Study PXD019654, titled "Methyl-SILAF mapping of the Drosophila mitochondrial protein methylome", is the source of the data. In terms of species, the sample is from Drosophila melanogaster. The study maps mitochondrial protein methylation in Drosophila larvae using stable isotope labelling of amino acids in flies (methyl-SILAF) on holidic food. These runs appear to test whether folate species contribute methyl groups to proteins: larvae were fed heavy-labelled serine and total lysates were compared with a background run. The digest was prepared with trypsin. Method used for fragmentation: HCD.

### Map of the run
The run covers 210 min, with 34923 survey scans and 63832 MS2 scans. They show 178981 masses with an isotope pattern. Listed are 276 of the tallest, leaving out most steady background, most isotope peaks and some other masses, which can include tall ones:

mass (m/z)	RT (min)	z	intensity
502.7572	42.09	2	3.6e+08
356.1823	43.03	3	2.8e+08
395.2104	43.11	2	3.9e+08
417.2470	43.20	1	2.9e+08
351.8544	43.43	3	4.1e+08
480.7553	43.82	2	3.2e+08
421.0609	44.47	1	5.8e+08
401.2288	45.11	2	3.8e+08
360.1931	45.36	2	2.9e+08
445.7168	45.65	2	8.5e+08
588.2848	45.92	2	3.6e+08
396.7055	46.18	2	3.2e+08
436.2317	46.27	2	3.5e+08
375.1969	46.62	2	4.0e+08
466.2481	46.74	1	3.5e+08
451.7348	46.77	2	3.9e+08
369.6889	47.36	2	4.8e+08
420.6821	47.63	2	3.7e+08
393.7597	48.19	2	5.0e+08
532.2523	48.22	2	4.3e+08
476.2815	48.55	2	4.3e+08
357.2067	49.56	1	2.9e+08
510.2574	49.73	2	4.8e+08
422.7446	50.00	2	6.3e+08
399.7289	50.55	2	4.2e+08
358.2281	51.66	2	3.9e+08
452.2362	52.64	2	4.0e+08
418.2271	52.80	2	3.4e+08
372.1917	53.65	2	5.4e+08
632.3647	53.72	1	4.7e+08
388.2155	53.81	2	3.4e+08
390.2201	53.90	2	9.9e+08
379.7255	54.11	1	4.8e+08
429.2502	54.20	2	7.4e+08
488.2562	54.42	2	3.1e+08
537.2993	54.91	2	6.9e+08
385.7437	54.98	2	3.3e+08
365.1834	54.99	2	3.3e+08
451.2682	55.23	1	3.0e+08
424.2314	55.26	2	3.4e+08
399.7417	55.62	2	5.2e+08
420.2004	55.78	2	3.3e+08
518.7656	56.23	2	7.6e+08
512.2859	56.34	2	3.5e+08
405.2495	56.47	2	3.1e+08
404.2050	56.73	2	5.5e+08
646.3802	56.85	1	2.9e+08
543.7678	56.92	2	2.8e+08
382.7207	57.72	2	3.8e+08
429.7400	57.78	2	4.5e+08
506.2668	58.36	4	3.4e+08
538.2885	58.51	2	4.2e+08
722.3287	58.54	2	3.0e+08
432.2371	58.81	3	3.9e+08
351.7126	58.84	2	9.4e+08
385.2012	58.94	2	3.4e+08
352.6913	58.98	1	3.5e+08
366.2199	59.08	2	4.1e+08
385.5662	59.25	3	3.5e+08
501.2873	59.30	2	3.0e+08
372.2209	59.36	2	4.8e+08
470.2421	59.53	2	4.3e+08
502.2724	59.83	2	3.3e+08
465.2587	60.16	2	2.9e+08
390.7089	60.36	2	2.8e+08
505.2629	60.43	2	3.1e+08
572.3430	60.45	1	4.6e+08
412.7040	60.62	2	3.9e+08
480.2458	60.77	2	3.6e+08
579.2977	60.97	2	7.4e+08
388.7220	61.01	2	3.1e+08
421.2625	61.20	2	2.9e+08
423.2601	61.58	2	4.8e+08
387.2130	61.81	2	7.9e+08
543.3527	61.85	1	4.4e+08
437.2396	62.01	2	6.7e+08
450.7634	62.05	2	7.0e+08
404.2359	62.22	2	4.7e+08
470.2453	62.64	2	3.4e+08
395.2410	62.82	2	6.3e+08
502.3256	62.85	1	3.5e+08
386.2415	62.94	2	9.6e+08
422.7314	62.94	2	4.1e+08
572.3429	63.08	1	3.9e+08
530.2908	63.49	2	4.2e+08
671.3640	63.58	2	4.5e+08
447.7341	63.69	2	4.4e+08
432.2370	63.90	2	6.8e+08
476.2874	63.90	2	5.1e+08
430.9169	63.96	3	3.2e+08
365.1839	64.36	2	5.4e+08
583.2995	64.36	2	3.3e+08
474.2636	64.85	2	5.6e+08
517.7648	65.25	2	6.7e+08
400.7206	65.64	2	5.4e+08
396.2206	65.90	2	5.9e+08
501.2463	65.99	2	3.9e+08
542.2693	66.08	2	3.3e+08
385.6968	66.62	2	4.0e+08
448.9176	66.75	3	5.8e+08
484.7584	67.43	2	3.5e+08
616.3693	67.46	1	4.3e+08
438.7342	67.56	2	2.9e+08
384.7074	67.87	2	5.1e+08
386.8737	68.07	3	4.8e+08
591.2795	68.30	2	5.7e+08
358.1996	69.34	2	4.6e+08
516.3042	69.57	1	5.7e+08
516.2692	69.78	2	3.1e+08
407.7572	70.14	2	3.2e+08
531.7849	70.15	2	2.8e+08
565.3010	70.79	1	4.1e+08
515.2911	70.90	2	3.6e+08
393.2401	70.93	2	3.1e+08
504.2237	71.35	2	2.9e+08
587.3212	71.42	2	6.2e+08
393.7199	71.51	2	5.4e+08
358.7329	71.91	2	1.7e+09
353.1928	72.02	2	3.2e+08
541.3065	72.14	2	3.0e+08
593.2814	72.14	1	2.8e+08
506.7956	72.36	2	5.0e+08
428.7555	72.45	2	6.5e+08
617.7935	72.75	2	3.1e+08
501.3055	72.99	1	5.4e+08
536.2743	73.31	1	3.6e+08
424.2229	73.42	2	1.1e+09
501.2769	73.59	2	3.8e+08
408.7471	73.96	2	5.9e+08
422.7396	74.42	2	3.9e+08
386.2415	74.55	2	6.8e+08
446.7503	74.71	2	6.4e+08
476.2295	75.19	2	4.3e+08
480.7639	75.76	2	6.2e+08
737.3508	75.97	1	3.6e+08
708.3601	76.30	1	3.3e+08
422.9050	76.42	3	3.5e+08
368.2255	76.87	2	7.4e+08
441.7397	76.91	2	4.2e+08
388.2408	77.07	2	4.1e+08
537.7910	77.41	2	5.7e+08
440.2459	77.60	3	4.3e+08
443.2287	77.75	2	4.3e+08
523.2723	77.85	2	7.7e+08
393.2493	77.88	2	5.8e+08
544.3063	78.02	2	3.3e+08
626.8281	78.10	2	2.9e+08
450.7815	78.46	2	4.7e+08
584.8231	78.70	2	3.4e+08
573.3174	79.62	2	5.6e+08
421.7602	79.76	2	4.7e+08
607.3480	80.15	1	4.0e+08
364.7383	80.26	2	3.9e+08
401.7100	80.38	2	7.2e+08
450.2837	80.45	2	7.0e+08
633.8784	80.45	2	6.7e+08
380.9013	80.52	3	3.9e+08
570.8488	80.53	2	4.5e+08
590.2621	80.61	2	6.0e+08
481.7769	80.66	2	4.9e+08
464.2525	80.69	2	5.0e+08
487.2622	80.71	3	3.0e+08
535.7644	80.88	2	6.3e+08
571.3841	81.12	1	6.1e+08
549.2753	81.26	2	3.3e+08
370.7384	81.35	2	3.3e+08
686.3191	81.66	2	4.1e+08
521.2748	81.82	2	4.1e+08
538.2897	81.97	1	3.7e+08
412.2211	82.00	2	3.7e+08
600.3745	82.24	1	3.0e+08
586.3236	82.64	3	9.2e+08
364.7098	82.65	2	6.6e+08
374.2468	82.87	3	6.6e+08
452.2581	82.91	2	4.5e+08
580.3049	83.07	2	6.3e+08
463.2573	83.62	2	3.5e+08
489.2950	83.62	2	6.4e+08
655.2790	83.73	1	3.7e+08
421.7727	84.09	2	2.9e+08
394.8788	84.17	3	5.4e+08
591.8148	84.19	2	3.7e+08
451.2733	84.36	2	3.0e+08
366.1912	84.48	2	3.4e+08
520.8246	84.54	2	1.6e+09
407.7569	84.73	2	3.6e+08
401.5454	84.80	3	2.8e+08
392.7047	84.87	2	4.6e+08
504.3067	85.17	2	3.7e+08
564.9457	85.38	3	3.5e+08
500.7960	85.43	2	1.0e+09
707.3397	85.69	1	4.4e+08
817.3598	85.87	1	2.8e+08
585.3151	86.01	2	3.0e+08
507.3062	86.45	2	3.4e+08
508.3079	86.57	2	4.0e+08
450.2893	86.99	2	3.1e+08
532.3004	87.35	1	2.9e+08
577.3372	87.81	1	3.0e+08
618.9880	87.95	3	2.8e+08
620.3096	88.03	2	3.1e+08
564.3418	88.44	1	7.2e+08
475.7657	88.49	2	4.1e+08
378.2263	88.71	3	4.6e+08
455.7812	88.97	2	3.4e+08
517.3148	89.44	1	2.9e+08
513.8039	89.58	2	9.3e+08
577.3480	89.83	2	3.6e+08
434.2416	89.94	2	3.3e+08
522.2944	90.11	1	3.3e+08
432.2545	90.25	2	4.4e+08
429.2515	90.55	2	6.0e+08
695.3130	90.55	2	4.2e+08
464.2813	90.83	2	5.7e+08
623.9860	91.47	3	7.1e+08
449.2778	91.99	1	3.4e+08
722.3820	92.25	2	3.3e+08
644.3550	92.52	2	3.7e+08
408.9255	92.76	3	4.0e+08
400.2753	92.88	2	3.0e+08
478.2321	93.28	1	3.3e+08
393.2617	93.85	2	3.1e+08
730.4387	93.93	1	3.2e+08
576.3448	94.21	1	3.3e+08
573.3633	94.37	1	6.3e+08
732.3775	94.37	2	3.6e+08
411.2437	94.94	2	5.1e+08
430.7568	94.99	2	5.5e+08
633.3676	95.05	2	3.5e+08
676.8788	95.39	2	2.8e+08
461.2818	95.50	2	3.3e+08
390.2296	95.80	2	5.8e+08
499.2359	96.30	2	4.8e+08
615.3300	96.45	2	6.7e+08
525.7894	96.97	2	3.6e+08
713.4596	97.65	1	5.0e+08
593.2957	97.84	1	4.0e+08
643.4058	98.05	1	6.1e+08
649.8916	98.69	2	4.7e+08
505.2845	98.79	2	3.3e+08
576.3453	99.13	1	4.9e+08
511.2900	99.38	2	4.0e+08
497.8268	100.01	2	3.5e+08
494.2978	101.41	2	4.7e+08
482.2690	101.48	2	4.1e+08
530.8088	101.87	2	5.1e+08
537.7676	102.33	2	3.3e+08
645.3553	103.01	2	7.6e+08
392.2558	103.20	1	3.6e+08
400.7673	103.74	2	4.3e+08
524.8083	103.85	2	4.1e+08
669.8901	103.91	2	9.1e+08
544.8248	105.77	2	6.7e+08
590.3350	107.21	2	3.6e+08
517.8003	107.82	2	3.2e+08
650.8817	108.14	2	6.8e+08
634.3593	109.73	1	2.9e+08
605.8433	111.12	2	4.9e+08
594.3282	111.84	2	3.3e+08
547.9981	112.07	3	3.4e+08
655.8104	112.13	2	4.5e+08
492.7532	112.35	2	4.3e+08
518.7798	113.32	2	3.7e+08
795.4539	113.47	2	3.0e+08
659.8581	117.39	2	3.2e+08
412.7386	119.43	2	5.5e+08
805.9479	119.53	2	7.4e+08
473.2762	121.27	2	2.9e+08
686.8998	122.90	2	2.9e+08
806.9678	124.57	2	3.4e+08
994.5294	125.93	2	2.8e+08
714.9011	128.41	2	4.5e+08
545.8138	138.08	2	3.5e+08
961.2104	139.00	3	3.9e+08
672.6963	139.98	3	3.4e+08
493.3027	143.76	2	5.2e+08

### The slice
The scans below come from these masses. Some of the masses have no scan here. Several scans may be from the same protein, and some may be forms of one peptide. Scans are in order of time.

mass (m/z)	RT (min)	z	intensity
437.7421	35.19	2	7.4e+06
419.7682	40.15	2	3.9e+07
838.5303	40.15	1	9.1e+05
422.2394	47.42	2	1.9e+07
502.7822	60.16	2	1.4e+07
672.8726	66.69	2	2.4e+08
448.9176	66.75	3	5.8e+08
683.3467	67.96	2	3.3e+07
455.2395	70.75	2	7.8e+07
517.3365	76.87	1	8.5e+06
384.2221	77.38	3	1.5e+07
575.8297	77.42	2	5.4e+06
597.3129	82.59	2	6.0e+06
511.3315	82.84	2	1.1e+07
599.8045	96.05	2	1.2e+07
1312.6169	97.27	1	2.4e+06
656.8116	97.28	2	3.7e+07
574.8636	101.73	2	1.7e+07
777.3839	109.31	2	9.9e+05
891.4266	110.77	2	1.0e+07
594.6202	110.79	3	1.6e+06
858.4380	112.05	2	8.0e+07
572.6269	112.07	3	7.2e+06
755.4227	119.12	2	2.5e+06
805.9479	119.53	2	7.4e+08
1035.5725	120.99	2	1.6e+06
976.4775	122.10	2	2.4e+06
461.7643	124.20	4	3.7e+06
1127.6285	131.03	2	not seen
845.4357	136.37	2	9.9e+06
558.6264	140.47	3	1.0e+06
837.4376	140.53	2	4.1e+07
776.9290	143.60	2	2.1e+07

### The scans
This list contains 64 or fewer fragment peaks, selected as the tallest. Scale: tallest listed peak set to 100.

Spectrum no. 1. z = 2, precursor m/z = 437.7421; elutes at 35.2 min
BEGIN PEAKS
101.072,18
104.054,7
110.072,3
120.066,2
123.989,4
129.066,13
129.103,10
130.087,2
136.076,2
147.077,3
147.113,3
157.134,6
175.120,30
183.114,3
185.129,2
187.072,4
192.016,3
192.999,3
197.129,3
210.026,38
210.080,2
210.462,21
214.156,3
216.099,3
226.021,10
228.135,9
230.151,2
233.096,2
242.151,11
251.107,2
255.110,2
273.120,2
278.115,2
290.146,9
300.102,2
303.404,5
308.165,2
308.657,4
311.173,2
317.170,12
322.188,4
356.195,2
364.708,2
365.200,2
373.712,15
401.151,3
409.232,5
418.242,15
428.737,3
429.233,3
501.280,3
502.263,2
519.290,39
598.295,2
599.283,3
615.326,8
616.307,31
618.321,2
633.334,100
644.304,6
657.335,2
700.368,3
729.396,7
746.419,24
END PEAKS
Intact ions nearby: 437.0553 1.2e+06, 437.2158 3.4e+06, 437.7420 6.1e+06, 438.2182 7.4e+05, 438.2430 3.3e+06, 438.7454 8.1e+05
Peak annotations:
| m/z | ion |
|---|---|
| 175.120 | y1 +R |
| 290.146 | y2 +D |
| 418.242 | y3 +K |
| 519.290 | y4 +T |
| 633.334 | y5 +N |
| 317.170 | y5++ |
| 746.419 | y6 +I |
| 373.712 | y6++ |
| 409.232 | y7++ +A |
| 129.066 | b2 +GA |
| 242.151 | b3 +I |
| 356.195 | b4 +N |
| 700.368 | b7 +TKD |
| 273.120 | y2-NH3 |
| 501.280 | y4-H2O |
| 502.263 | y4-NH3 |
| 615.326 | y5-H2O |
| 616.307 | y5-NH3 |
| 308.165 | y5-H2O++ |
| 308.657 | y5-NH3++ |
| 729.396 | y6-NH3 |
| 364.708 | y6-H2O++ |
| 365.200 | y6-NH3++ |
| 101.072 | a2 |
| 214.156 | a3 |
| 428.737 | prec-H2O++ |
| 429.233 | prec-NH3++ |
| 157.134 | internal AI-CO |
| 185.129 | internal AI |
| 216.099 | internal NT |
| 228.135 | internal IN |
| 230.151 | internal TK |
Candidates:
#1 GAINTKDR	99%
From: ATP synthase subunit alpha, mitochondrial (blw, P35381)

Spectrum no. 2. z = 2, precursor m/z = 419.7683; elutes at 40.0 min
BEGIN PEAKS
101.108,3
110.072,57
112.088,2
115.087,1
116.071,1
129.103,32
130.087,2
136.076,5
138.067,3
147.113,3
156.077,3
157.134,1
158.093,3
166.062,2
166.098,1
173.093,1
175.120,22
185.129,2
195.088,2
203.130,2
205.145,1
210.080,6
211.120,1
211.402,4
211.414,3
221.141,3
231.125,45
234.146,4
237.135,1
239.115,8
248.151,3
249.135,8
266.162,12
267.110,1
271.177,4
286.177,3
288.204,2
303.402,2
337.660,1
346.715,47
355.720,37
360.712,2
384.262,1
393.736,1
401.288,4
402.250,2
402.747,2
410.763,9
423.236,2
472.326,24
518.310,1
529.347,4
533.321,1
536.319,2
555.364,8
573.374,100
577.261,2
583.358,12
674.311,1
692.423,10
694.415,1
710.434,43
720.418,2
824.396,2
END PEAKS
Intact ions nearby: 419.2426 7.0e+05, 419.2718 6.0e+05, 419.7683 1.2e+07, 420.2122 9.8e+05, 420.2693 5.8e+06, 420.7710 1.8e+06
Peak annotations:
| m/z | ion |
|---|---|
| 175.120 | y1 +R |
| 288.204 | y2 +L |
| 401.288 | y3 +L |
| 472.326 | y4 +A |
| 573.374 | y5 +T |
| 710.434 | y6 +H |
| 355.720 | y6++ |
| 266.162 | b2 +KH |
| 158.093 | y1-NH3 |
| 271.177 | y2-NH3 |
| 384.262 | y3-NH3 |
| 555.364 | y5-H2O |
| 692.423 | y6-H2O |
| 346.715 | y6-H2O++ |
| 248.151 | b2-H2O |
| 249.135 | b2-NH3 |
| 533.321 | b5-H2O |
| 101.108 | a1 |
| 410.763 | prec-H2O++ |
| 157.134 | internal AL-CO |
| 173.093 | internal TA |
| 185.129 | internal AL |
| 211.120 | internal HT-CO |
| 239.115 | internal HT |
| 286.177 | internal TAL |
| 423.236 | internal HTAL |
| 110.072 | Imm-H |
| 112.088 | Imm-R-NH3 |
Candidates:
#1 KHTALLR	99%
From: Cytochrome b-c1 complex subunit 8 (UQCR-Q, Q9VVH5)

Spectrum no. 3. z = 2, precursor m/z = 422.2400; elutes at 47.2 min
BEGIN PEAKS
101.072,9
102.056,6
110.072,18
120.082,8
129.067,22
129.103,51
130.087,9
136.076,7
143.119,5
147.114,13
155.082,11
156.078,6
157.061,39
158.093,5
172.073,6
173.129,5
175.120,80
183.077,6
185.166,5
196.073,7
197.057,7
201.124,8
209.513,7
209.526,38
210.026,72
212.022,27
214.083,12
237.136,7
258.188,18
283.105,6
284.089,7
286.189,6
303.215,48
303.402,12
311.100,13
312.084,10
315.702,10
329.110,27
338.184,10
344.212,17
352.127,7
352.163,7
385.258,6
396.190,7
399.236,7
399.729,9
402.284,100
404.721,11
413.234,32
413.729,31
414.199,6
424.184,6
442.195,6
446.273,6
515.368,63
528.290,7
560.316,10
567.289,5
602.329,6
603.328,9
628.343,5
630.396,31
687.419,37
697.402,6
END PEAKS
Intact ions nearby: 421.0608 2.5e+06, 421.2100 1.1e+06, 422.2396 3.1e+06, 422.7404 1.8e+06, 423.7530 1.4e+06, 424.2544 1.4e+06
Peak annotations:
| m/z | ion |
|---|---|
| 175.120 | y1 +R |
| 303.215 | y2 +K |
| 402.284 | y3 +V |
| 515.368 | y4 +I |
| 258.188 | y4++ |
| 630.396 | y5 +D |
| 315.702 | y5++ |
| 687.419 | y6 +G |
| 344.212 | y6++ |
| 157.061 | b1 +[+27.9949]-Q |
| 214.083 | b2 +G |
| 329.110 | b3 +D |
| 442.195 | b4 +I |
| 158.093 | y1-NH3 |
| 286.189 | y2-NH3 |
| 385.258 | y3-NH3 |
| 196.073 | b2-H2O |
| 197.057 | b2-NH3 |
| 311.100 | b3-H2O |
| 312.084 | b3-NH3 |
| 424.184 | b4-H2O |
| 129.067 | a1 |
| 414.199 | a4 |
| 413.234 | prec-H2O++ |
| 413.729 | prec-NH3++ |
| 101.072 | Imm-Q |
Candidates:
#1 [+27.9949]-QGDIVKR	75%
From: ATP synthase subunit alpha, mitochondrial (blw, P35381), if the peptide is right

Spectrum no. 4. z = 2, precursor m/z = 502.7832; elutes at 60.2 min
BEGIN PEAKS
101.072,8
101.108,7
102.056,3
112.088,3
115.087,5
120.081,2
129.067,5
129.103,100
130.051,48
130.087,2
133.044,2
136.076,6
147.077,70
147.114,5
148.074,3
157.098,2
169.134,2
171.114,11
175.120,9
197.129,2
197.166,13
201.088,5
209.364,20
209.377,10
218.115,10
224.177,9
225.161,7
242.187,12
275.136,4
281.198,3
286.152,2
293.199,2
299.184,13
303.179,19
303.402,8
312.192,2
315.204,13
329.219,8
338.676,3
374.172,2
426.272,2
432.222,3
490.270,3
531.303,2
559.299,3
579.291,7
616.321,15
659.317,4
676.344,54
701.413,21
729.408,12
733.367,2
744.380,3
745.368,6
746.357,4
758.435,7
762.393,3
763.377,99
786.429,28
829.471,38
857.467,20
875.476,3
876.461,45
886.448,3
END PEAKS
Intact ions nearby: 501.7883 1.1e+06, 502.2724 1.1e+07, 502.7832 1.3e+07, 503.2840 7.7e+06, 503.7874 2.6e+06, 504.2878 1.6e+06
Peak annotations:
| m/z | ion |
|---|---|
| 175.120 | y1 +R |
| 303.179 | y2 +Q |
| 432.222 | y3 +E |
| 579.291 | y4 +F |
| 676.344 | y5 +P |
| 338.676 | y5++ |
| 763.377 | y6 +S |
| 876.461 | y7 +L |
| 242.187 | b2 +KL |
| 329.219 | b3 +S |
| 426.272 | b4 +P |
| 286.152 | y2-NH3 |
| 659.317 | y5-NH3 |
| 745.368 | y6-H2O |
| 746.357 | y6-NH3 |
| 224.177 | b2-H2O |
| 225.161 | b2-NH3 |
| 312.192 | b3-NH3 |
| 101.108 | a1 |
| 374.172 | internal PFE |
| 101.072 | Imm-Q |
| 102.056 | Imm-E |
| 112.088 | Imm-R-NH3 |
| 120.081 | Imm-F |
Candidates:
#1 KLSPFEQR	99%
From: Cytochrome b-c1 complex subunit 8 (UQCR-Q, Q9VVH5)

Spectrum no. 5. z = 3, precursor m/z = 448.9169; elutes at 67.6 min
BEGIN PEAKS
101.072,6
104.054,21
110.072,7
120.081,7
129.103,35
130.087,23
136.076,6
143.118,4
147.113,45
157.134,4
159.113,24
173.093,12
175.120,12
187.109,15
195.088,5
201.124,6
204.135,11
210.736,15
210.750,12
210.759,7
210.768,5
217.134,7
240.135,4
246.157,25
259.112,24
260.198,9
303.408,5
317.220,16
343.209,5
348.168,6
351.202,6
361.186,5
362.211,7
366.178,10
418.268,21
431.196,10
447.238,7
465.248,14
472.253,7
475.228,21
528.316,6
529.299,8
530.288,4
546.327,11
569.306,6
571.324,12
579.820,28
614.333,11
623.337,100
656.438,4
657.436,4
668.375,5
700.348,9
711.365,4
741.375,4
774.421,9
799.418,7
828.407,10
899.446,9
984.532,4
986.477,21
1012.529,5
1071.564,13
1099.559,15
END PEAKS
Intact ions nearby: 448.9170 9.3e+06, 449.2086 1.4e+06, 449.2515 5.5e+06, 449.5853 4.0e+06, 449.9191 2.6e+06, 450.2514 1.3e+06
Peak annotations:
| m/z | ion |
|---|---|
| 147.113 | y1 +K |
| 260.198 | y2 +I |
| 317.220 | y3 +G |
| 159.113 | y3++ |
| 418.268 | y4 +T |
| 546.327 | y5 +Q |
| 774.421 | y7 +PM |
| 530.288 | y9++ +RE |
| 579.820 | y10++ +V |
| 623.337 | y11++ +S |
| 187.109 | b2 +VS |
| 571.324 | b5 +VRE |
| 668.375 | b6 +P |
| 799.418 | b7 +M |
| 129.103 | y1-H2O |
| 130.087 | y1-NH3 |
| 201.124 | y4-NH3++ |
| 528.316 | y5-H2O |
| 529.299 | y5-NH3 |
| 614.333 | y11-H2O++ |
| 343.209 | internal SVR |
| 472.253 | internal SVRE |
| 101.072 | Imm-Q |
| 104.054 | Imm-M |
Candidates:
#1 VSVREPMQTGIK	99%
From: ATP synthase subunit alpha, mitochondrial (blw, P35381)

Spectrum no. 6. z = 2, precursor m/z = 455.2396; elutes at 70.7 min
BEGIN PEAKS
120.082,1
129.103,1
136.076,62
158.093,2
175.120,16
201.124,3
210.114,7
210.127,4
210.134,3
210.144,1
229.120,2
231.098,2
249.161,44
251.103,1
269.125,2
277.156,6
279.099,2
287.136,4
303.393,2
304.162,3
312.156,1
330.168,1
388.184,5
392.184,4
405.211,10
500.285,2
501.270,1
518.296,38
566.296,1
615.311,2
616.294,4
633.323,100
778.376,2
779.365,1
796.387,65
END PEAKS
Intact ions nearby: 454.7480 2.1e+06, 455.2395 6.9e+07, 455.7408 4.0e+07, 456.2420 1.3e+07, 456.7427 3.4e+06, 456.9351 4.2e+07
Peak annotations:
| m/z | ion |
|---|---|
| 175.120 | y1 +R |
| 304.162 | y2 +E |
| 405.211 | y3 +T |
| 518.296 | y4 +L |
| 633.323 | y5 +D |
| 796.387 | y6 +Y |
| 277.156 | b2 +IY |
| 392.184 | b3 +D |
| 158.093 | y1-NH3 |
| 287.136 | y2-NH3 |
| 388.184 | y3-NH3 |
| 500.285 | y4-H2O |
| 501.270 | y4-NH3 |
| 615.311 | y5-H2O |
| 616.294 | y5-NH3 |
| 778.376 | y6-H2O |
| 779.365 | y6-NH3 |
| 249.161 | a2 |
| 201.124 | internal DL-CO |
| 229.120 | internal DL |
| 231.098 | internal TE |
| 251.103 | internal YD-CO |
| 279.099 | internal YD |
| 312.156 | internal DLT-H2O |
| 330.168 | internal DLT |
| 136.076 | Imm-Y |
Candidates:
#1 IYDLTER	99%
From: Cytochrome b-c1 complex subunit 8 (UQCR-Q, Q9VVH5)

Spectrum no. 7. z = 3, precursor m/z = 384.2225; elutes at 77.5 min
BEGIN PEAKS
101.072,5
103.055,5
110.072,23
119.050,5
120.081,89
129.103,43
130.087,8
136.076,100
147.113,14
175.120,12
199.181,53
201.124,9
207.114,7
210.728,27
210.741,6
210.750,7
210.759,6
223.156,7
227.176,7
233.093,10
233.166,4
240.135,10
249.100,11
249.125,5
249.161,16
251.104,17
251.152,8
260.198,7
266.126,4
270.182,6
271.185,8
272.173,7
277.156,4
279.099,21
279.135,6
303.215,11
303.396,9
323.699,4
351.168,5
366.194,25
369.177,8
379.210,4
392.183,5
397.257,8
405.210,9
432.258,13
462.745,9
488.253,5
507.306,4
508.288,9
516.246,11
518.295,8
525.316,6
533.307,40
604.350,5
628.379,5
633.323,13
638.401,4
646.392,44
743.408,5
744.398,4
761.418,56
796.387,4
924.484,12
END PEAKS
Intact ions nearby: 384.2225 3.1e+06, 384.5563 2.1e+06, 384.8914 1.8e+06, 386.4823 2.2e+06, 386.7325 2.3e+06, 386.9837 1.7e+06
Peak annotations:
| m/z | ion |
|---|---|
| 147.113 | y1 +K |
| 303.215 | y2 +R |
| 432.258 | y3 +E |
| 533.307 | y4 +T |
| 646.392 | y5 +L |
| 323.699 | y5++ |
| 761.418 | y6 +D |
| 924.484 | y7 +Y |
| 462.745 | y7++ |
| 227.176 | b2 +LI |
| 129.103 | y1-H2O |
| 130.087 | y1-NH3 |
| 628.379 | y5-H2O |
| 743.408 | y6-H2O |
| 744.398 | y6-NH3 |
| 199.181 | a2 |
| 249.161 | internal IY-CO |
| 251.104 | internal YD-CO |
| 277.156 | internal IY |
| 279.099 | internal YD |
| 392.183 | internal IYD |
| 136.076 | Imm-Y |
Candidates:
#1 LIYDLTERK	99%
From: Cytochrome b-c1 complex subunit 8 (UQCR-Q, Q9VVH5)

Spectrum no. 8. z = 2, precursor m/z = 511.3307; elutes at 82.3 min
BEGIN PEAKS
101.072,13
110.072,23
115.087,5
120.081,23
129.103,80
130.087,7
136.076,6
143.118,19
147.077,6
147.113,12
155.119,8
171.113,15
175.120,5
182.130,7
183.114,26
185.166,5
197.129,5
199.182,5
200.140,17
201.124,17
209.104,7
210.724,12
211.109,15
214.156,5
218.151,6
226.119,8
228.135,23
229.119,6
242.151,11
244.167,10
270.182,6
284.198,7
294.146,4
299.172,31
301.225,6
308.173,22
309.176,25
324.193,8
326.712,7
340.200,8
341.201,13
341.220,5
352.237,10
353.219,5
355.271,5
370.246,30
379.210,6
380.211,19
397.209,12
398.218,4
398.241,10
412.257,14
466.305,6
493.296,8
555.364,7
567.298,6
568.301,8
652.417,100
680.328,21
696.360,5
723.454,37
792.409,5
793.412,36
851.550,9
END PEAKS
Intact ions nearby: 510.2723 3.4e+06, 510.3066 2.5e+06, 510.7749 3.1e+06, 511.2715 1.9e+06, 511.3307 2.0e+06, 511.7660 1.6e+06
Peak annotations:
| m/z | ion |
|---|---|
| 175.120 | y1 +R |
| 555.364 | y5 |
| 652.417 | y6 +P |
| 326.712 | y6++ |
| 723.454 | y7 +A |
| 851.550 | y8 +K |
| 171.113 | b2 +GI |
| 370.246 | b4 +KA |
| 352.237 | b4-H2O |
| 353.219 | b4-NH3 |
| 143.118 | a2 |
| 226.119 | internal APG |
| 284.198 | internal GII |
Candidates:
#1 GIKAPGIIPR	99%
From: ATP synthase subunit alpha, mitochondrial (blw, P35381)

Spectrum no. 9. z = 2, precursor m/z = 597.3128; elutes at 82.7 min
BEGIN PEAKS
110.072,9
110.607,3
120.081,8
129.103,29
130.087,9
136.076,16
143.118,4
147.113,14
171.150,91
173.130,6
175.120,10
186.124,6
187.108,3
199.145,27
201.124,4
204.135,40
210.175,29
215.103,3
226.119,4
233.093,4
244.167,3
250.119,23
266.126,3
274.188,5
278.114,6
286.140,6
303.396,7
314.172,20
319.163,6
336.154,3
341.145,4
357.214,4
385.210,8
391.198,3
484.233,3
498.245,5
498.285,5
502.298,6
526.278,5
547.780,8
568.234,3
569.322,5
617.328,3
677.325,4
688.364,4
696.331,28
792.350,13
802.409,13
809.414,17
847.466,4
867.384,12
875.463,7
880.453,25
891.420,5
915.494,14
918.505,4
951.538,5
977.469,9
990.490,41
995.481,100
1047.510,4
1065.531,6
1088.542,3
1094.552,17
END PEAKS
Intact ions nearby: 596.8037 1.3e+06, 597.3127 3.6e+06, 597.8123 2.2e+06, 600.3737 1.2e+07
Peak annotations: no assignments
Candidates: no confident match

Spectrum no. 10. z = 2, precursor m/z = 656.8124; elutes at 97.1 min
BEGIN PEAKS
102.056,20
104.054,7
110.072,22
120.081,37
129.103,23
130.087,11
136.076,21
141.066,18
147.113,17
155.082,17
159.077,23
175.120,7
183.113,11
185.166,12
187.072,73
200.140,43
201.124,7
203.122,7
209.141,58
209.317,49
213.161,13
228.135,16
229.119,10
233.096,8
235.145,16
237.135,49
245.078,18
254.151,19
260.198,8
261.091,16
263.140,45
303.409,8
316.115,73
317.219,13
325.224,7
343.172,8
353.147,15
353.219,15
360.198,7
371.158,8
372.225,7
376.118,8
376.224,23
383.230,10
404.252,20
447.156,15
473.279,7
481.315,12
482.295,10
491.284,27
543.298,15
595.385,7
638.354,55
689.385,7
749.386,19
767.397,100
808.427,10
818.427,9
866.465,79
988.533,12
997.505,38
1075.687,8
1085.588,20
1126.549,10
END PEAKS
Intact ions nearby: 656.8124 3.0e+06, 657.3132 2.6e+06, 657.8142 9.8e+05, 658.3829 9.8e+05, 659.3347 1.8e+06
Peak annotations:
| m/z | ion |
|---|---|
| 147.113 | y1 +K |
| 260.198 | y2 +L |
| 317.219 | y3 +G |
| 404.252 | y4 +S |
| 491.284 | y5 +S |
| 638.354 | y6 +F |
| 767.397 | y7 +E |
| 866.465 | y8 +V |
| 997.505 | y9 +M |
| 1126.549 | y10 +E |
| 187.072 | b2 +AD |
| 316.115 | b3 +E |
| 447.156 | b4 +M |
| 129.103 | y1-H2O |
| 130.087 | y1-NH3 |
| 749.386 | y7-H2O |
| 159.077 | a2 |
| 201.124 | internal VE-CO |
| 229.119 | internal VE |
| 233.096 | internal EM-CO |
| 245.078 | internal DE |
| 261.091 | internal EM |
| 376.118 | internal DEM |
| 102.056 | Imm-E |
| 104.054 | Imm-M |
| 120.081 | Imm-F |
Candidates:
#1 ADEMVEFSSGLK	99%
From: ATP synthase subunit alpha, mitochondrial (blw, P35381)

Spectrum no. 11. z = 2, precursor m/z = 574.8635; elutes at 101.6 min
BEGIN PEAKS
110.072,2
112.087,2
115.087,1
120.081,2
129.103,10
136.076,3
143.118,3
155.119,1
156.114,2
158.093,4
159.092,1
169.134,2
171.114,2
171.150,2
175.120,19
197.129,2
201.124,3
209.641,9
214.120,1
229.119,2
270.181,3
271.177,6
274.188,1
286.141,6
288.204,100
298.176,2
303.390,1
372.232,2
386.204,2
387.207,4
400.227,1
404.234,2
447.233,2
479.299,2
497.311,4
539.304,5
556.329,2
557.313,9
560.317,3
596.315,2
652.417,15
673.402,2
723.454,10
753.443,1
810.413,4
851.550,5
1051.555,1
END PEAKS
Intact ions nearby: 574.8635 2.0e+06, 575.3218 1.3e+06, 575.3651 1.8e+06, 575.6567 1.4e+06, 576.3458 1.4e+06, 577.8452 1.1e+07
Peak annotations:
| m/z | ion |
|---|---|
| 175.120 | y1 +R |
| 652.417 | y6 |
| 723.454 | y7 +A |
| 851.550 | y8 +K |
| 298.176 | b3 +[+27.9949]-VGI |
| 497.311 | b5 +KA |
| 158.093 | y1-NH3 |
| 479.299 | b5-H2O |
| 270.181 | a3 |
| 112.087 | Imm-R-NH3 |
Candidates:
#1 [+27.9949]-VGIKAPGIIPR	40%
From: ATP synthase subunit alpha, mitochondrial (blw, P35381), if the peptide is right

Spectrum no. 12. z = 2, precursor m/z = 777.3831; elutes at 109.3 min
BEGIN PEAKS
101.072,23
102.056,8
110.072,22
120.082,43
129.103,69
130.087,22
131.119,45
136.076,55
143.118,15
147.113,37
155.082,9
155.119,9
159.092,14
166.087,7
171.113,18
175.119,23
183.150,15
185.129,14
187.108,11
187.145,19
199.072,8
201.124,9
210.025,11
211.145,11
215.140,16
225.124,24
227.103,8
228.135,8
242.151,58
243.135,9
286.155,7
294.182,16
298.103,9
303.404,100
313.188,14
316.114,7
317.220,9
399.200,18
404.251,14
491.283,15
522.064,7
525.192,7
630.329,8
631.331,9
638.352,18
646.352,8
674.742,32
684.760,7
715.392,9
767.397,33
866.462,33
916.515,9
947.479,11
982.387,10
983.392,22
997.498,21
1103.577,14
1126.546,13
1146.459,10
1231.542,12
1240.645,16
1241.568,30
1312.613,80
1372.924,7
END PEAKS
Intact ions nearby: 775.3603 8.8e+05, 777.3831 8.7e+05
Against scan 10, the neutral mass is about 241.14 Da heavier. Shared peaks include that scan's y3, y4, y5, y6, y7, y8, y9 and y10.
Peak annotations:
| m/z | ion |
|---|---|
| 147.113 | y1 +K |
| 317.220 | y3 +GL |
| 404.251 | y4 +S |
| 491.283 | y5 +S |
| 638.352 | y6 +F |
| 767.397 | y7 +E |
| 866.462 | y8 +V |
| 997.498 | y9 +M |
| 1126.546 | y10 +E |
| 1241.568 | y11 +D |
| 1312.613 | y12 +A |
| 242.151 | b2 +IQ |
| 313.188 | b3 +A |
| 129.103 | y1-H2O |
| 130.087 | y1-NH3 |
| 225.124 | b2-NH3 |
| 298.103 | internal ADE-H2O |
| 316.114 | internal ADE |
| 101.072 | Imm-Q |
| 102.056 | Imm-E |
| 120.082 | Imm-F |
Candidates:
#1 IQADEMVEFSSGLK	99%
From: ATP synthase subunit alpha, mitochondrial (blw, P35381)

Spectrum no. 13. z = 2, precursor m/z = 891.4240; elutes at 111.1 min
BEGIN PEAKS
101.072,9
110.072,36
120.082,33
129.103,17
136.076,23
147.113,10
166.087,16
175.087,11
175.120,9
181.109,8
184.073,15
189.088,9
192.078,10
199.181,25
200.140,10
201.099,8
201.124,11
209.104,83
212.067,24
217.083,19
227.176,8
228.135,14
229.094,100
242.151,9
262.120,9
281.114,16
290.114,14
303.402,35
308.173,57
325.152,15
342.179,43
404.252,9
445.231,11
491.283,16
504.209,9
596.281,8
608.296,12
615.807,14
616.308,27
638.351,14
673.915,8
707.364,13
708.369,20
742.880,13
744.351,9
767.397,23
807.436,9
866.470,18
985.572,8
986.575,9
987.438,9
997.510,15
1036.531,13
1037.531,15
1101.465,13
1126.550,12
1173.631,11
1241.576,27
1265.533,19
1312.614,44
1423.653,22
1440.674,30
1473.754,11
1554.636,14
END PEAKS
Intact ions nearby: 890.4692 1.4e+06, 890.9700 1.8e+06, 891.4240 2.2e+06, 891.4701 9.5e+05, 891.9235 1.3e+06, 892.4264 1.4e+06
Compared with scan 12, the neutral mass is about 228.08 Da heavier. The peaks in common include scan 12's y5, y6, y7, y8, y9, y10, y11 and y12.
Peak annotations:
| m/z | ion |
|---|---|
| 147.113 | y1 +K |
| 404.252 | y4 +SGL |
| 491.283 | y5 +S |
| 638.351 | y6 +F |
| 767.397 | y7 +E |
| 866.470 | y8 +V |
| 997.510 | y9 +M |
| 1126.550 | y10 +E |
| 1241.576 | y11 +D |
| 1312.614 | y12 +A |
| 1440.674 | y13 +Q |
| 229.094 | b2 +NN |
| 342.179 | b3 +I |
| 129.103 | y1-H2O |
| 1423.653 | y13-NH3 |
| 212.067 | b2-NH3 |
| 325.152 | b3-NH3 |
| 201.099 | a2 |
| 101.072 | Imm-Q |
| 120.082 | Imm-F |
Candidates:
#1 NNIQADEMVEFSSGLK	99%
From: ATP synthase subunit alpha, mitochondrial (blw, P35381)

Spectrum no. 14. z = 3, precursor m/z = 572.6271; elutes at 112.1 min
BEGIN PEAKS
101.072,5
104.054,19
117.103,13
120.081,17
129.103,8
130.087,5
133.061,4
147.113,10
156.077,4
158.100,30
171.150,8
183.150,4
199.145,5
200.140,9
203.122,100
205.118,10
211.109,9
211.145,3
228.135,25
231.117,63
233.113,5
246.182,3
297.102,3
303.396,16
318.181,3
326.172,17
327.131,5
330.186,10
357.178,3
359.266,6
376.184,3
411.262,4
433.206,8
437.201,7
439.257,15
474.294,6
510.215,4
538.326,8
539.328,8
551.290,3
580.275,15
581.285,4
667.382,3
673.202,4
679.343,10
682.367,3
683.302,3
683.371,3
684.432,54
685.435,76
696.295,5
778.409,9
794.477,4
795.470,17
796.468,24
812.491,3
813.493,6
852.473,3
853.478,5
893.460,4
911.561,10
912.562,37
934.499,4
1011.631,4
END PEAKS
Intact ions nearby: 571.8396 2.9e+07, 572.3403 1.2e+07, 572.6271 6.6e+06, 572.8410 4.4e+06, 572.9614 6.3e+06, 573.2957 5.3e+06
Peak annotations:
| m/z | ion |
|---|---|
| 147.113 | y1 +K |
| 376.184 | y3 +ND |
| 433.206 | y4 +G |
| 580.275 | y5 +F |
| 679.343 | y6 +V |
| 778.409 | y7 +V |
| 934.499 | y9 +GV |
| 228.135 | b2 +NL |
| 357.178 | b3 +E |
| 683.302 | b6 +PDN |
| 129.103 | y1-H2O |
| 130.087 | y1-NH3 |
| 211.109 | b2-NH3 |
| 437.201 | b4-NH3 |
| 200.140 | a2 |
| 120.081 | Imm-F |
Candidates:
#1 NLEPDNVGVVVFGNDK	99%
From: ATP synthase subunit alpha, mitochondrial (blw, P35381)

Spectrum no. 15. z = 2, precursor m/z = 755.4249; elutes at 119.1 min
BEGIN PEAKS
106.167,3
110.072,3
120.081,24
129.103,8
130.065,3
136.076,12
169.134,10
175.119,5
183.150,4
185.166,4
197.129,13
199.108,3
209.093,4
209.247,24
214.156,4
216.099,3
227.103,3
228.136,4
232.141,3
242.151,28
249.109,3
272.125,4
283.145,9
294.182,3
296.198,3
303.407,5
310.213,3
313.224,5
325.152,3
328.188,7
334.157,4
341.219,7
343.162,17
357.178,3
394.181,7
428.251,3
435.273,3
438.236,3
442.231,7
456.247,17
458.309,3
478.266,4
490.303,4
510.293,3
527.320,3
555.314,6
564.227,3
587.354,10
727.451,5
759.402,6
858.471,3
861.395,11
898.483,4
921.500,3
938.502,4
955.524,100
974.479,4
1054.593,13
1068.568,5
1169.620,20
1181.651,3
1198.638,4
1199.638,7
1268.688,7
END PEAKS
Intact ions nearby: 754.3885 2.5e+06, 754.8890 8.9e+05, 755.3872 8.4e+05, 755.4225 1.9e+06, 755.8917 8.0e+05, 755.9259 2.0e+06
Peak annotations:
| m/z | ion |
|---|---|
| 175.119 | y1 +R |
| 232.141 | y2 +G |
| 458.309 | y4 +LL |
| 587.354 | y5 +E |
| 759.402 | y7 +GD |
| 858.471 | y8 +V |
| 955.524 | y9 +P |
| 478.266 | y9++ |
| 1054.593 | y10 +V |
| 1169.620 | y11 +D |
| 1268.688 | y12 +V |
| 242.151 | b3 +GAI |
| 341.219 | b4 +V |
| 456.247 | b5 +D |
| 555.314 | b6 +V |
| 938.502 | y9-NH3 |
| 438.236 | b5-H2O |
| 214.156 | a3 |
| 313.224 | a4 |
| 428.251 | a5 |
| 527.320 | a6 |
| 169.134 | internal VP-CO |
| 197.129 | internal VP |
| 272.125 | internal VGD |
| 296.198 | internal VPV |
| 328.188 | internal IVD |
Candidates:
#1 GAIVDVPVGDELLGR	90%
From: ATP synthase subunit alpha, mitochondrial (blw, P35381)

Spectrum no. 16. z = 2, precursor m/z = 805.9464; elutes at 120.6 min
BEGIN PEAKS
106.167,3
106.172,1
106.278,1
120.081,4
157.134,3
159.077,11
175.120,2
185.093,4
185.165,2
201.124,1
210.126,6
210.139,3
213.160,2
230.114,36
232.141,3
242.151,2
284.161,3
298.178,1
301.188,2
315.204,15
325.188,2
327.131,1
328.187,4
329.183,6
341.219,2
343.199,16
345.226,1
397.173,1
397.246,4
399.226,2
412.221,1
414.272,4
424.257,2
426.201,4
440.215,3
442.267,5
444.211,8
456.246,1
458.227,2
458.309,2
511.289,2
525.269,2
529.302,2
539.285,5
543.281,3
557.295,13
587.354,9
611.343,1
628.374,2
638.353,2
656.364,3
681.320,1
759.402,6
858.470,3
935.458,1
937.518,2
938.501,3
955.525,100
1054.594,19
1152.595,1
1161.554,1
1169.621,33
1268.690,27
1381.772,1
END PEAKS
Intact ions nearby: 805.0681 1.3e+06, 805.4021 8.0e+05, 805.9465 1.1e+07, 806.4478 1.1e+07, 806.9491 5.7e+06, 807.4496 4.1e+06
Against scan 15, the neutral mass is about 101.04 Da heavier. The peaks in common include that scan's y4, y5, y7, y8, y9, y10, y11 and y12. Shifted by that mass: that scan's b3 to 343.199 (b4 here), b4 to 442.267 (b5 here), b5 to 557.295 (b6 here), b6 to 656.364 (b7 here).
Peak annotations:
| m/z | ion |
|---|---|
| 175.120 | y1 +R |
| 232.141 | y2 +G |
| 345.226 | y3 +L |
| 458.309 | y4 +L |
| 587.354 | y5 +E |
| 759.402 | y7 +GD |
| 858.470 | y8 +V |
| 955.525 | y9 +P |
| 1054.594 | y10 +V |
| 1169.621 | y11 +D |
| 1268.690 | y12 +V |
| 1381.772 | y13 +I |
| 159.077 | b2 +TG |
| 230.114 | b3 +A |
| 343.199 | b4 +I |
| 442.267 | b5 +V |
| 557.295 | b6 +D |
| 656.364 | b7 +V |
| 937.518 | y9-H2O |
| 938.501 | y9-NH3 |
| 1152.595 | y11-NH3 |
| 325.188 | b4-H2O |
| 424.257 | b5-H2O |
| 539.285 | b6-H2O |
| 638.353 | b7-H2O |
| 315.204 | a4 |
| 414.272 | a5 |
| 529.302 | a6 |
| 185.165 | internal IV-CO |
| 213.160 | internal IV |
| 242.151 | internal GAI |
| 328.187 | internal IVD |
| 341.219 | internal GAIV |
| 399.226 | internal AIVD |
Candidates:
#1 TGAIVDVPVGDELLGR	99%
From: ATP synthase subunit alpha, mitochondrial (blw, P35381)

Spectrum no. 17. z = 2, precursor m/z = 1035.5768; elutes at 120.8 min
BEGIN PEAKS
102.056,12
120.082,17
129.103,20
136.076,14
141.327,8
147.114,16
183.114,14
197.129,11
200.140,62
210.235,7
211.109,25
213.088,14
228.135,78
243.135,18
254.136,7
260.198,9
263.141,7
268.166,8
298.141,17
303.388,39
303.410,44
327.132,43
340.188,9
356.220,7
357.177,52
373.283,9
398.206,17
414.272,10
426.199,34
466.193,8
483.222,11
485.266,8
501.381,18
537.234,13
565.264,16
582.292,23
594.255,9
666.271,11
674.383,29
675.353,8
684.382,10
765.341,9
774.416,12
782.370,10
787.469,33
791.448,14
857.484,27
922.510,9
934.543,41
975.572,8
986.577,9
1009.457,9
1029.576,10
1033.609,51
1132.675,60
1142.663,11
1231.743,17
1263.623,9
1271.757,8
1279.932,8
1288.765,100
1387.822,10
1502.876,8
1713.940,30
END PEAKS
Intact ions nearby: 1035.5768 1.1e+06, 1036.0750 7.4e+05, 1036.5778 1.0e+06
Against scan 14, this peptide measures about 354.28 Da heavier. The peaks in common include that scan's b2, b3 and y1. Shifted by that mass: that scan's y4 to 787.469 (y7 here), y5 to 934.543 (y8 here), y6 to 1033.609 (y9 here), y7 to 1132.675 (y10 here), y9 to 1288.765 (y12 here).
Peak annotations:
| m/z | ion |
|---|---|
| 147.114 | y1 +K |
| 260.198 | y2 +I |
| 373.283 | y3 +L |
| 501.381 | y4 +K |
| 787.469 | y7 +GND |
| 934.543 | y8 +F |
| 1033.609 | y9 +V |
| 1132.675 | y10 +V |
| 1231.743 | y11 +V |
| 1288.765 | y12 +G |
| 1387.822 | y13 +V |
| 857.484 | y16++ +PDN |
| 228.135 | b2 +NL |
| 357.177 | b3 +E |
| 782.370 | b7 |
| 129.103 | y1-H2O |
| 211.109 | b2-NH3 |
| 666.271 | b6-NH3 |
| 765.341 | b7-NH3 |
| 200.140 | a2 |
| 213.088 | internal PD |
| 243.135 | internal LE |
| 327.132 | internal PDN |
| 340.188 | internal LEP |
| 426.199 | internal PDNV |
| 483.222 | internal PDNVG |
| 582.292 | internal PDNVGV |
| 102.056 | Imm-E |
| 120.082 | Imm-F |
Candidates:
#1 NLEPDNVGVVVFGNDKLIK	90%
From: ATP synthase subunit alpha, mitochondrial (blw, P35381)

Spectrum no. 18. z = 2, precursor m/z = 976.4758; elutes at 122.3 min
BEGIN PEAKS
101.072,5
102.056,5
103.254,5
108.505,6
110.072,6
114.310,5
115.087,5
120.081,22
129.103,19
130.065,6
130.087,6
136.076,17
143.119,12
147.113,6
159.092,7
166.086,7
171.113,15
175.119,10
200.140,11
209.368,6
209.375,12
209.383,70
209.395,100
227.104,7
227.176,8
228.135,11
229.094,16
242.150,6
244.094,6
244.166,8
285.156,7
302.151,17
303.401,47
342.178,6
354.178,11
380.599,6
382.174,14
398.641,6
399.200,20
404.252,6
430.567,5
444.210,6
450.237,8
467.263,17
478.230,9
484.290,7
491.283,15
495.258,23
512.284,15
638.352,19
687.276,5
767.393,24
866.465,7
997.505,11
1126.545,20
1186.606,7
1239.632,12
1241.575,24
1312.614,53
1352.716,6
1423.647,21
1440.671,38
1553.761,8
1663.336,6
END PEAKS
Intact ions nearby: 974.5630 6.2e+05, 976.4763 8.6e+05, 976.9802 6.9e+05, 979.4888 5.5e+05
Compared with scan 13, the neutral mass is about 170.10 Da heavier. Shared peaks include that scan's y6, y7, y8, y9, y10, y11, y12 and y13. Shifted by that mass: that scan's b2 to 399.200 (b4 here), b3 to 512.284 (b5 here).
Peak annotations:
| m/z | ion |
|---|---|
| 147.113 | y1 +K |
| 404.252 | y4 +SGL |
| 491.283 | y5 +S |
| 638.352 | y6 +F |
| 767.393 | y7 +E |
| 866.465 | y8 +V |
| 997.505 | y9 +M |
| 1126.545 | y10 +E |
| 1241.575 | y11 +D |
| 1312.614 | y12 +A |
| 1440.671 | y13 +Q |
| 1553.761 | y14 +I |
| 171.113 | b2 +GL |
| 285.156 | b3 +N |
| 399.200 | b4 +N |
| 512.284 | b5 +I |
| 129.103 | y1-H2O |
| 130.087 | y1-NH3 |
| 1423.647 | y13-NH3 |
| 382.174 | b4-NH3 |
| 495.258 | b5-NH3 |
| 143.119 | a2 |
| 484.290 | a5 |
| 200.140 | internal LN-CO |
| 228.135 | internal LN |
| 229.094 | internal NN |
| 242.150 | internal IQ |
| 342.178 | internal LNN |
| 101.072 | Imm-Q |
| 102.056 | Imm-E |
| 120.081 | Imm-F |
Candidates:
#1 GLNNIQADEMVEFSSGLK	99%
From: ATP synthase subunit alpha, mitochondrial (blw, P35381)

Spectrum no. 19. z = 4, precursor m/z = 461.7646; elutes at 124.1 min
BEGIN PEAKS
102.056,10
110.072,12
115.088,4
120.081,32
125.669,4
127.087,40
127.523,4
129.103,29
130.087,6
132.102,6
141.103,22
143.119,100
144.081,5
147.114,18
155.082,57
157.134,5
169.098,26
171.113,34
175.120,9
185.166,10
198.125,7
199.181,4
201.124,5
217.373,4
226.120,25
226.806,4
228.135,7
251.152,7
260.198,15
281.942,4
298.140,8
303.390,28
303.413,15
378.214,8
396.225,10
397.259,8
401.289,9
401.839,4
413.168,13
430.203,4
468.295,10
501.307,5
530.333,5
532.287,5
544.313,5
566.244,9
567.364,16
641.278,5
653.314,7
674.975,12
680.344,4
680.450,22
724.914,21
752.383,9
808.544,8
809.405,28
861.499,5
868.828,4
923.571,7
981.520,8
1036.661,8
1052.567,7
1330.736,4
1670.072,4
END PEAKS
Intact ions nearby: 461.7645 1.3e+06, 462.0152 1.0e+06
Peak annotations:
| m/z | ion |
|---|---|
| 147.114 | y1 +K |
| 260.198 | y2 +L |
| 397.259 | y3 +H |
| 468.295 | y4 +A |
| 567.364 | y5 +V |
| 680.450 | y6 +L |
| 808.544 | y7 +K |
| 923.571 | y8 +D |
| 1036.661 | y9 +L |
| 724.914 | y13++ |
| 171.113 | b2 +GL |
| 228.135 | b3 +G |
| 396.225 | b5 +PA |
| 129.103 | y1-H2O |
| 130.087 | y1-NH3 |
| 378.214 | b5-H2O |
| 143.119 | a2 |
| 226.120 | internal GPA |
| 298.140 | internal PAE |
| 413.168 | internal PAED |
| 641.278 | internal PAEDLD |
| 102.056 | Imm-E |
| 110.072 | Imm-H |
Candidates:
#1 GLGPAPAEDLDKLVAHLK	99%
From: peptidyl-tRNA hydrolase (Dmel\CG17327, Q9VG06)

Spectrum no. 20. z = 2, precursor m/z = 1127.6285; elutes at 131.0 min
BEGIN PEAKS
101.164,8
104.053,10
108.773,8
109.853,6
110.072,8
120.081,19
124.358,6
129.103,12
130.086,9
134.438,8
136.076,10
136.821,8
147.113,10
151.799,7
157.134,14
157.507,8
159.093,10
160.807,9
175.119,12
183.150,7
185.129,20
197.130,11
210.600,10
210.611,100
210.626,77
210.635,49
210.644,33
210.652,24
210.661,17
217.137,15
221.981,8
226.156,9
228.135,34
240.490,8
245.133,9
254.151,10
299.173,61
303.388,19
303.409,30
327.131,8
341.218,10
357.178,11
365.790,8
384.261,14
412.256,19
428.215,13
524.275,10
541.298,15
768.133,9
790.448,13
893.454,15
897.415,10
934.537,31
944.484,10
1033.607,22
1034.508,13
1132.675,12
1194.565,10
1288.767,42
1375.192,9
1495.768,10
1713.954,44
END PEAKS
Against scan 17, the neutral mass is about 184.10 Da heavier. Shared peaks include that scan's y1, y8, y9, y10 and y12.
Peak annotations:
| m/z | ion |
|---|---|
| 147.113 | y1 +K |
| 934.537 | y8 |
| 1033.607 | y9 +V |
| 1132.675 | y10 +V |
| 1288.767 | y12 +GV |
| 1713.954 | y16 |
| 185.129 | b2 +AL |
| 299.173 | b3 +N |
| 412.256 | b4 +L |
| 541.298 | b5 +E |
| 129.103 | y1-H2O |
| 130.086 | y1-NH3 |
| 524.275 | b5-NH3 |
| 157.134 | a2 |
| 384.261 | a4 |
| 327.131 | internal PDN |
| 341.218 | internal LNL |
| 357.178 | internal NLE |
| 120.081 | Imm-F |
Candidates:
#1 ALNLEPDNVGVVVFGNDKLIK	90%
From: ATP synthase subunit alpha, mitochondrial (blw, P35381)

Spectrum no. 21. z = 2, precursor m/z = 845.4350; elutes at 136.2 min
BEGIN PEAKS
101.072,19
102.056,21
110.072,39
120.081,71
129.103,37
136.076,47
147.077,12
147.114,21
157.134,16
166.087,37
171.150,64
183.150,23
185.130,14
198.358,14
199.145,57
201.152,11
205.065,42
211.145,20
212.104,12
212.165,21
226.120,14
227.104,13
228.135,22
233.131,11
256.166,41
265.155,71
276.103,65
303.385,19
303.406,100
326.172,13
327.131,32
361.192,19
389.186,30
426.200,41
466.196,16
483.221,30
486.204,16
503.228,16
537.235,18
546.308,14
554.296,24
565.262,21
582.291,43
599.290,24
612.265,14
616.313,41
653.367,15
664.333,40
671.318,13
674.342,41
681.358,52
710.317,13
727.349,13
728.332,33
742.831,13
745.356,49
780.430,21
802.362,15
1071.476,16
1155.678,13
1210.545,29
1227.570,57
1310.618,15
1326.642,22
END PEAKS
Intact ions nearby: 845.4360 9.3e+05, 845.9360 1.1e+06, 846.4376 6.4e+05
Peak annotations:
| m/z | ion |
|---|---|
| 166.087 | y1 +F |
| 265.155 | y2 +V |
| 205.065 | b2 +GM[+15.9949] |
| 276.103 | b3 +A |
| 389.186 | b4 +L |
| 503.228 | b5 +N |
| 616.313 | b6 +L |
| 745.356 | b7 +E |
| 1071.476 | b10 +PDN |
| 1227.570 | b12 +VG |
| 1326.642 | b13 +V |
| 212.104 | b3-CH4SO |
| 486.204 | b5-NH3 |
| 599.290 | b6-NH3 |
| 681.358 | b7-CH4SO |
| 727.349 | b7-H2O |
| 728.332 | b7-NH3 |
| 1210.545 | b12-NH3 |
| 361.192 | a4 |
| 256.166 | internal VGV |
| 327.131 | internal PDN |
| 426.200 | internal PDNV |
| 483.221 | internal PDNVG |
| 582.291 | internal PDNVGV |
| 102.056 | Imm-E |
| 120.081 | Imm-F |
Candidates:
#1 GM[+15.9949]ALNLEPDNVGVVVF	99%
From: ATP synthase subunit alpha, mitochondrial (blw, P35381)

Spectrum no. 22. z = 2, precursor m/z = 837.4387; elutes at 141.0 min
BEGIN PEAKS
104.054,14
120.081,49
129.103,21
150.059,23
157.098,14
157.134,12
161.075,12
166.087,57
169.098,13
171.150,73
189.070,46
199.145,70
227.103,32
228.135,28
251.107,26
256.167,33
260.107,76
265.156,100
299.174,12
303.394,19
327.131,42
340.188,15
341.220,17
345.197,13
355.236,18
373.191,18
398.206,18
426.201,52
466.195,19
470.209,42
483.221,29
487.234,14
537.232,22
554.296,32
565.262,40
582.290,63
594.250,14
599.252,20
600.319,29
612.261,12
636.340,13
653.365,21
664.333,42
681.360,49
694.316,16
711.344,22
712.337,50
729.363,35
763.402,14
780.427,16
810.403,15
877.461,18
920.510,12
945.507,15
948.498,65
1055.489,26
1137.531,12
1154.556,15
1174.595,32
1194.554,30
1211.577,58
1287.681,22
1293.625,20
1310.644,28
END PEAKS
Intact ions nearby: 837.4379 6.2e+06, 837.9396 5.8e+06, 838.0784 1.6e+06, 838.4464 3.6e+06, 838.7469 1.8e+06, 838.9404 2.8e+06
Relative to scan 21, the neutral mass is about 15.99 Da lighter. Shared peaks include scan 21's y1 and y2. Shifted by that mass: scan 21's b2 to 189.070, b3 to 260.107, b4 to 373.191, b5 to 487.234, b6 to 600.319.
Peak annotations:
| m/z | ion |
|---|---|
| 166.087 | y1 +F |
| 265.156 | y2 +V |
| 945.507 | y9 |
| 189.070 | b2 +GM |
| 260.107 | b3 +A |
| 373.191 | b4 +L |
| 487.234 | b5 +N |
| 600.319 | b6 +L |
| 729.363 | b7 +E |
| 1055.489 | b10 +PDN |
| 1154.556 | b11 +V |
| 1211.577 | b12 +G |
| 1310.644 | b13 +V |
| 470.209 | b5-NH3 |
| 712.337 | b7-NH3 |
| 1137.531 | b11-NH3 |
| 1194.554 | b12-NH3 |
| 1293.625 | b13-NH3 |
| 161.075 | a2 |
| 345.197 | a4 |
| 129.103 | internal VG-CO |
| 157.098 | internal VG |
| 171.150 | internal VV-CO |
| 199.145 | internal VV |
| 227.103 | internal EP |
| 228.135 | internal LN |
| 256.167 | internal VGV |
| 299.174 | internal ALN |
| 327.131 | internal PDN |
| 340.188 | internal LEP |
| 341.220 | internal LNL |
| 355.236 | internal VGVV |
| 426.201 | internal PDNV |
| 483.221 | internal PDNVG |
| 582.290 | internal PDNVGV |
| 104.054 | Imm-M |
| 120.081 | Imm-F |
Candidates:
#1 GMALNLEPDNVGVVVF	99%
From: ATP synthase subunit alpha, mitochondrial (blw, P35381)

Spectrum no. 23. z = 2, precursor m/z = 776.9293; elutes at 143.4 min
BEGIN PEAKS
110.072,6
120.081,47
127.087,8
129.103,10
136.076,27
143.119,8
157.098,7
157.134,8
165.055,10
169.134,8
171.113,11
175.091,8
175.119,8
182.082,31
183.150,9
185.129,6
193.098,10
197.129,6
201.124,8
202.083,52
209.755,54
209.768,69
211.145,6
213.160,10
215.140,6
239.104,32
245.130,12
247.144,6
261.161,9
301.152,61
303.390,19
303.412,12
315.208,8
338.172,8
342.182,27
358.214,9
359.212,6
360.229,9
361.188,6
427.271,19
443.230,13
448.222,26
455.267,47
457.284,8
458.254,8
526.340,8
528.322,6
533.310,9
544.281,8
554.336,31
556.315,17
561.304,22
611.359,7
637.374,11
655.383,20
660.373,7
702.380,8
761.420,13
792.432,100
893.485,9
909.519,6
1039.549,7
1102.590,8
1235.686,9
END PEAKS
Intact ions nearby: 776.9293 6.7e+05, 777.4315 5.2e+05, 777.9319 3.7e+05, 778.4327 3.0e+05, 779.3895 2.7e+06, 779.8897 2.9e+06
Peak annotations:
| m/z | ion |
|---|---|
| 182.082 | y1 +Y |
| 239.104 | y2 +G |
| 338.172 | y3 +V |
| 792.432 | y7 |
| 893.485 | y8 +T |
| 202.083 | b2 +SN |
| 301.152 | b3 +V |
| 448.222 | b4 +F |
| 561.304 | b5 +I |
| 660.373 | b6 +V |
| 761.420 | b7 +T |
| 1102.590 | b10 +PPF |
| 544.281 | b5-NH3 |
| 533.310 | a5 |
| 129.103 | internal VG-CO |
| 157.098 | internal VG |
| 201.124 | internal VT |
| 213.160 | internal IV |
| 245.130 | internal PF |
| 247.144 | internal VF |
| 261.161 | internal FI |
| 342.182 | internal PPF |
| 358.214 | internal PFI |
| 360.229 | internal VFI |
| 361.188 | internal NVF |
| 443.230 | internal TPPF |
| 455.267 | internal PPFI |
| 457.284 | internal PFIV |
| 554.336 | internal PPFIV |
| 611.359 | internal PPFIVG |
| 120.081 | Imm-F |
| 136.076 | Imm-Y |
Candidates:
#1 SNVFIVTPPFIVGY	99%
From: Cytochrome b-c1 complex subunit 8 (UQCR-Q, Q9VVH5)

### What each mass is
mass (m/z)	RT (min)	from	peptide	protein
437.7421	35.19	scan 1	GAINTKDR	blw
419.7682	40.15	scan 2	KHTALLR	UQCR-Q
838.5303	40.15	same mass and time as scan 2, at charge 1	KHTALLR	UQCR-Q
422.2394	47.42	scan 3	[+27.9949]-QGDIVKR (uncertain)	blw, if the peptide is right
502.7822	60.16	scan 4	KLSPFEQR	UQCR-Q
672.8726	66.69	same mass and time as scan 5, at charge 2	VSVREPMQTGIK	blw
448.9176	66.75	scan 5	VSVREPMQTGIK	blw
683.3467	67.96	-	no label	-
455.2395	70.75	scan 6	IYDLTER	UQCR-Q
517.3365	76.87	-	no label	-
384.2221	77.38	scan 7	LIYDLTERK	UQCR-Q
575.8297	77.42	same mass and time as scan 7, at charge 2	LIYDLTERK	UQCR-Q
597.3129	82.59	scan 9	no label	-
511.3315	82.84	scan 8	GIKAPGIIPR	blw
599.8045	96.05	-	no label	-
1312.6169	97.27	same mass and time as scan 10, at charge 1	ADEMVEFSSGLK	blw
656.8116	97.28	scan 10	ADEMVEFSSGLK	blw
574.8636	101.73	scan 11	[+27.9949]-VGIKAPGIIPR (only a guess)	blw, if the peptide is right
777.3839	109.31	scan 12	IQADEMVEFSSGLK	blw
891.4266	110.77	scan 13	NNIQADEMVEFSSGLK	blw
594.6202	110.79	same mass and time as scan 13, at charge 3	NNIQADEMVEFSSGLK	blw
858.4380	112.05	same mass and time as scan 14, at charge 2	NLEPDNVGVVVFGNDK	blw
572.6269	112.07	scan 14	NLEPDNVGVVVFGNDK	blw
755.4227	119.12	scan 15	GAIVDVPVGDELLGR	blw
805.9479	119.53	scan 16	TGAIVDVPVGDELLGR	blw
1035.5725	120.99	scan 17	NLEPDNVGVVVFGNDKLIK	blw
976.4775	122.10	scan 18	GLNNIQADEMVEFSSGLK	blw
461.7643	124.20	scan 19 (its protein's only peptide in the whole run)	GLGPAPAEDLDKLVAHLK	peptidyl-tRNA hydrolase (Q9VG06) (rests on one peptide)
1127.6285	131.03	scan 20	ALNLEPDNVGVVVFGNDKLIK	blw
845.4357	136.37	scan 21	GM[+15.9949]ALNLEPDNVGVVVF	blw
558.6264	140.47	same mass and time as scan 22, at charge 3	GMALNLEPDNVGVVVF	blw
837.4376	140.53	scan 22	GMALNLEPDNVGVVVF	blw
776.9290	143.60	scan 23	SNVFIVTPPFIVGY	UQCR-Q

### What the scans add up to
- Scans 1, 5, 8, 10, 12, 13, 14, 15, 16, 17, 18, 20, 21 and 22: 13 peptides of ATP synthase subunit alpha, mitochondrial (blw, P35381). These scans cover residues 85-125, 133-148, 161-168 and 172-193 of its 552 residues. Scans 3 and 11 may belong here too.
- Scans 2, 4, 6, 7 and 23: 5 peptides of Cytochrome b-c1 complex subunit 8 (UQCR-Q, Q9VVH5). These scans cover residues 25-32 and 51-79 of its 89 residues.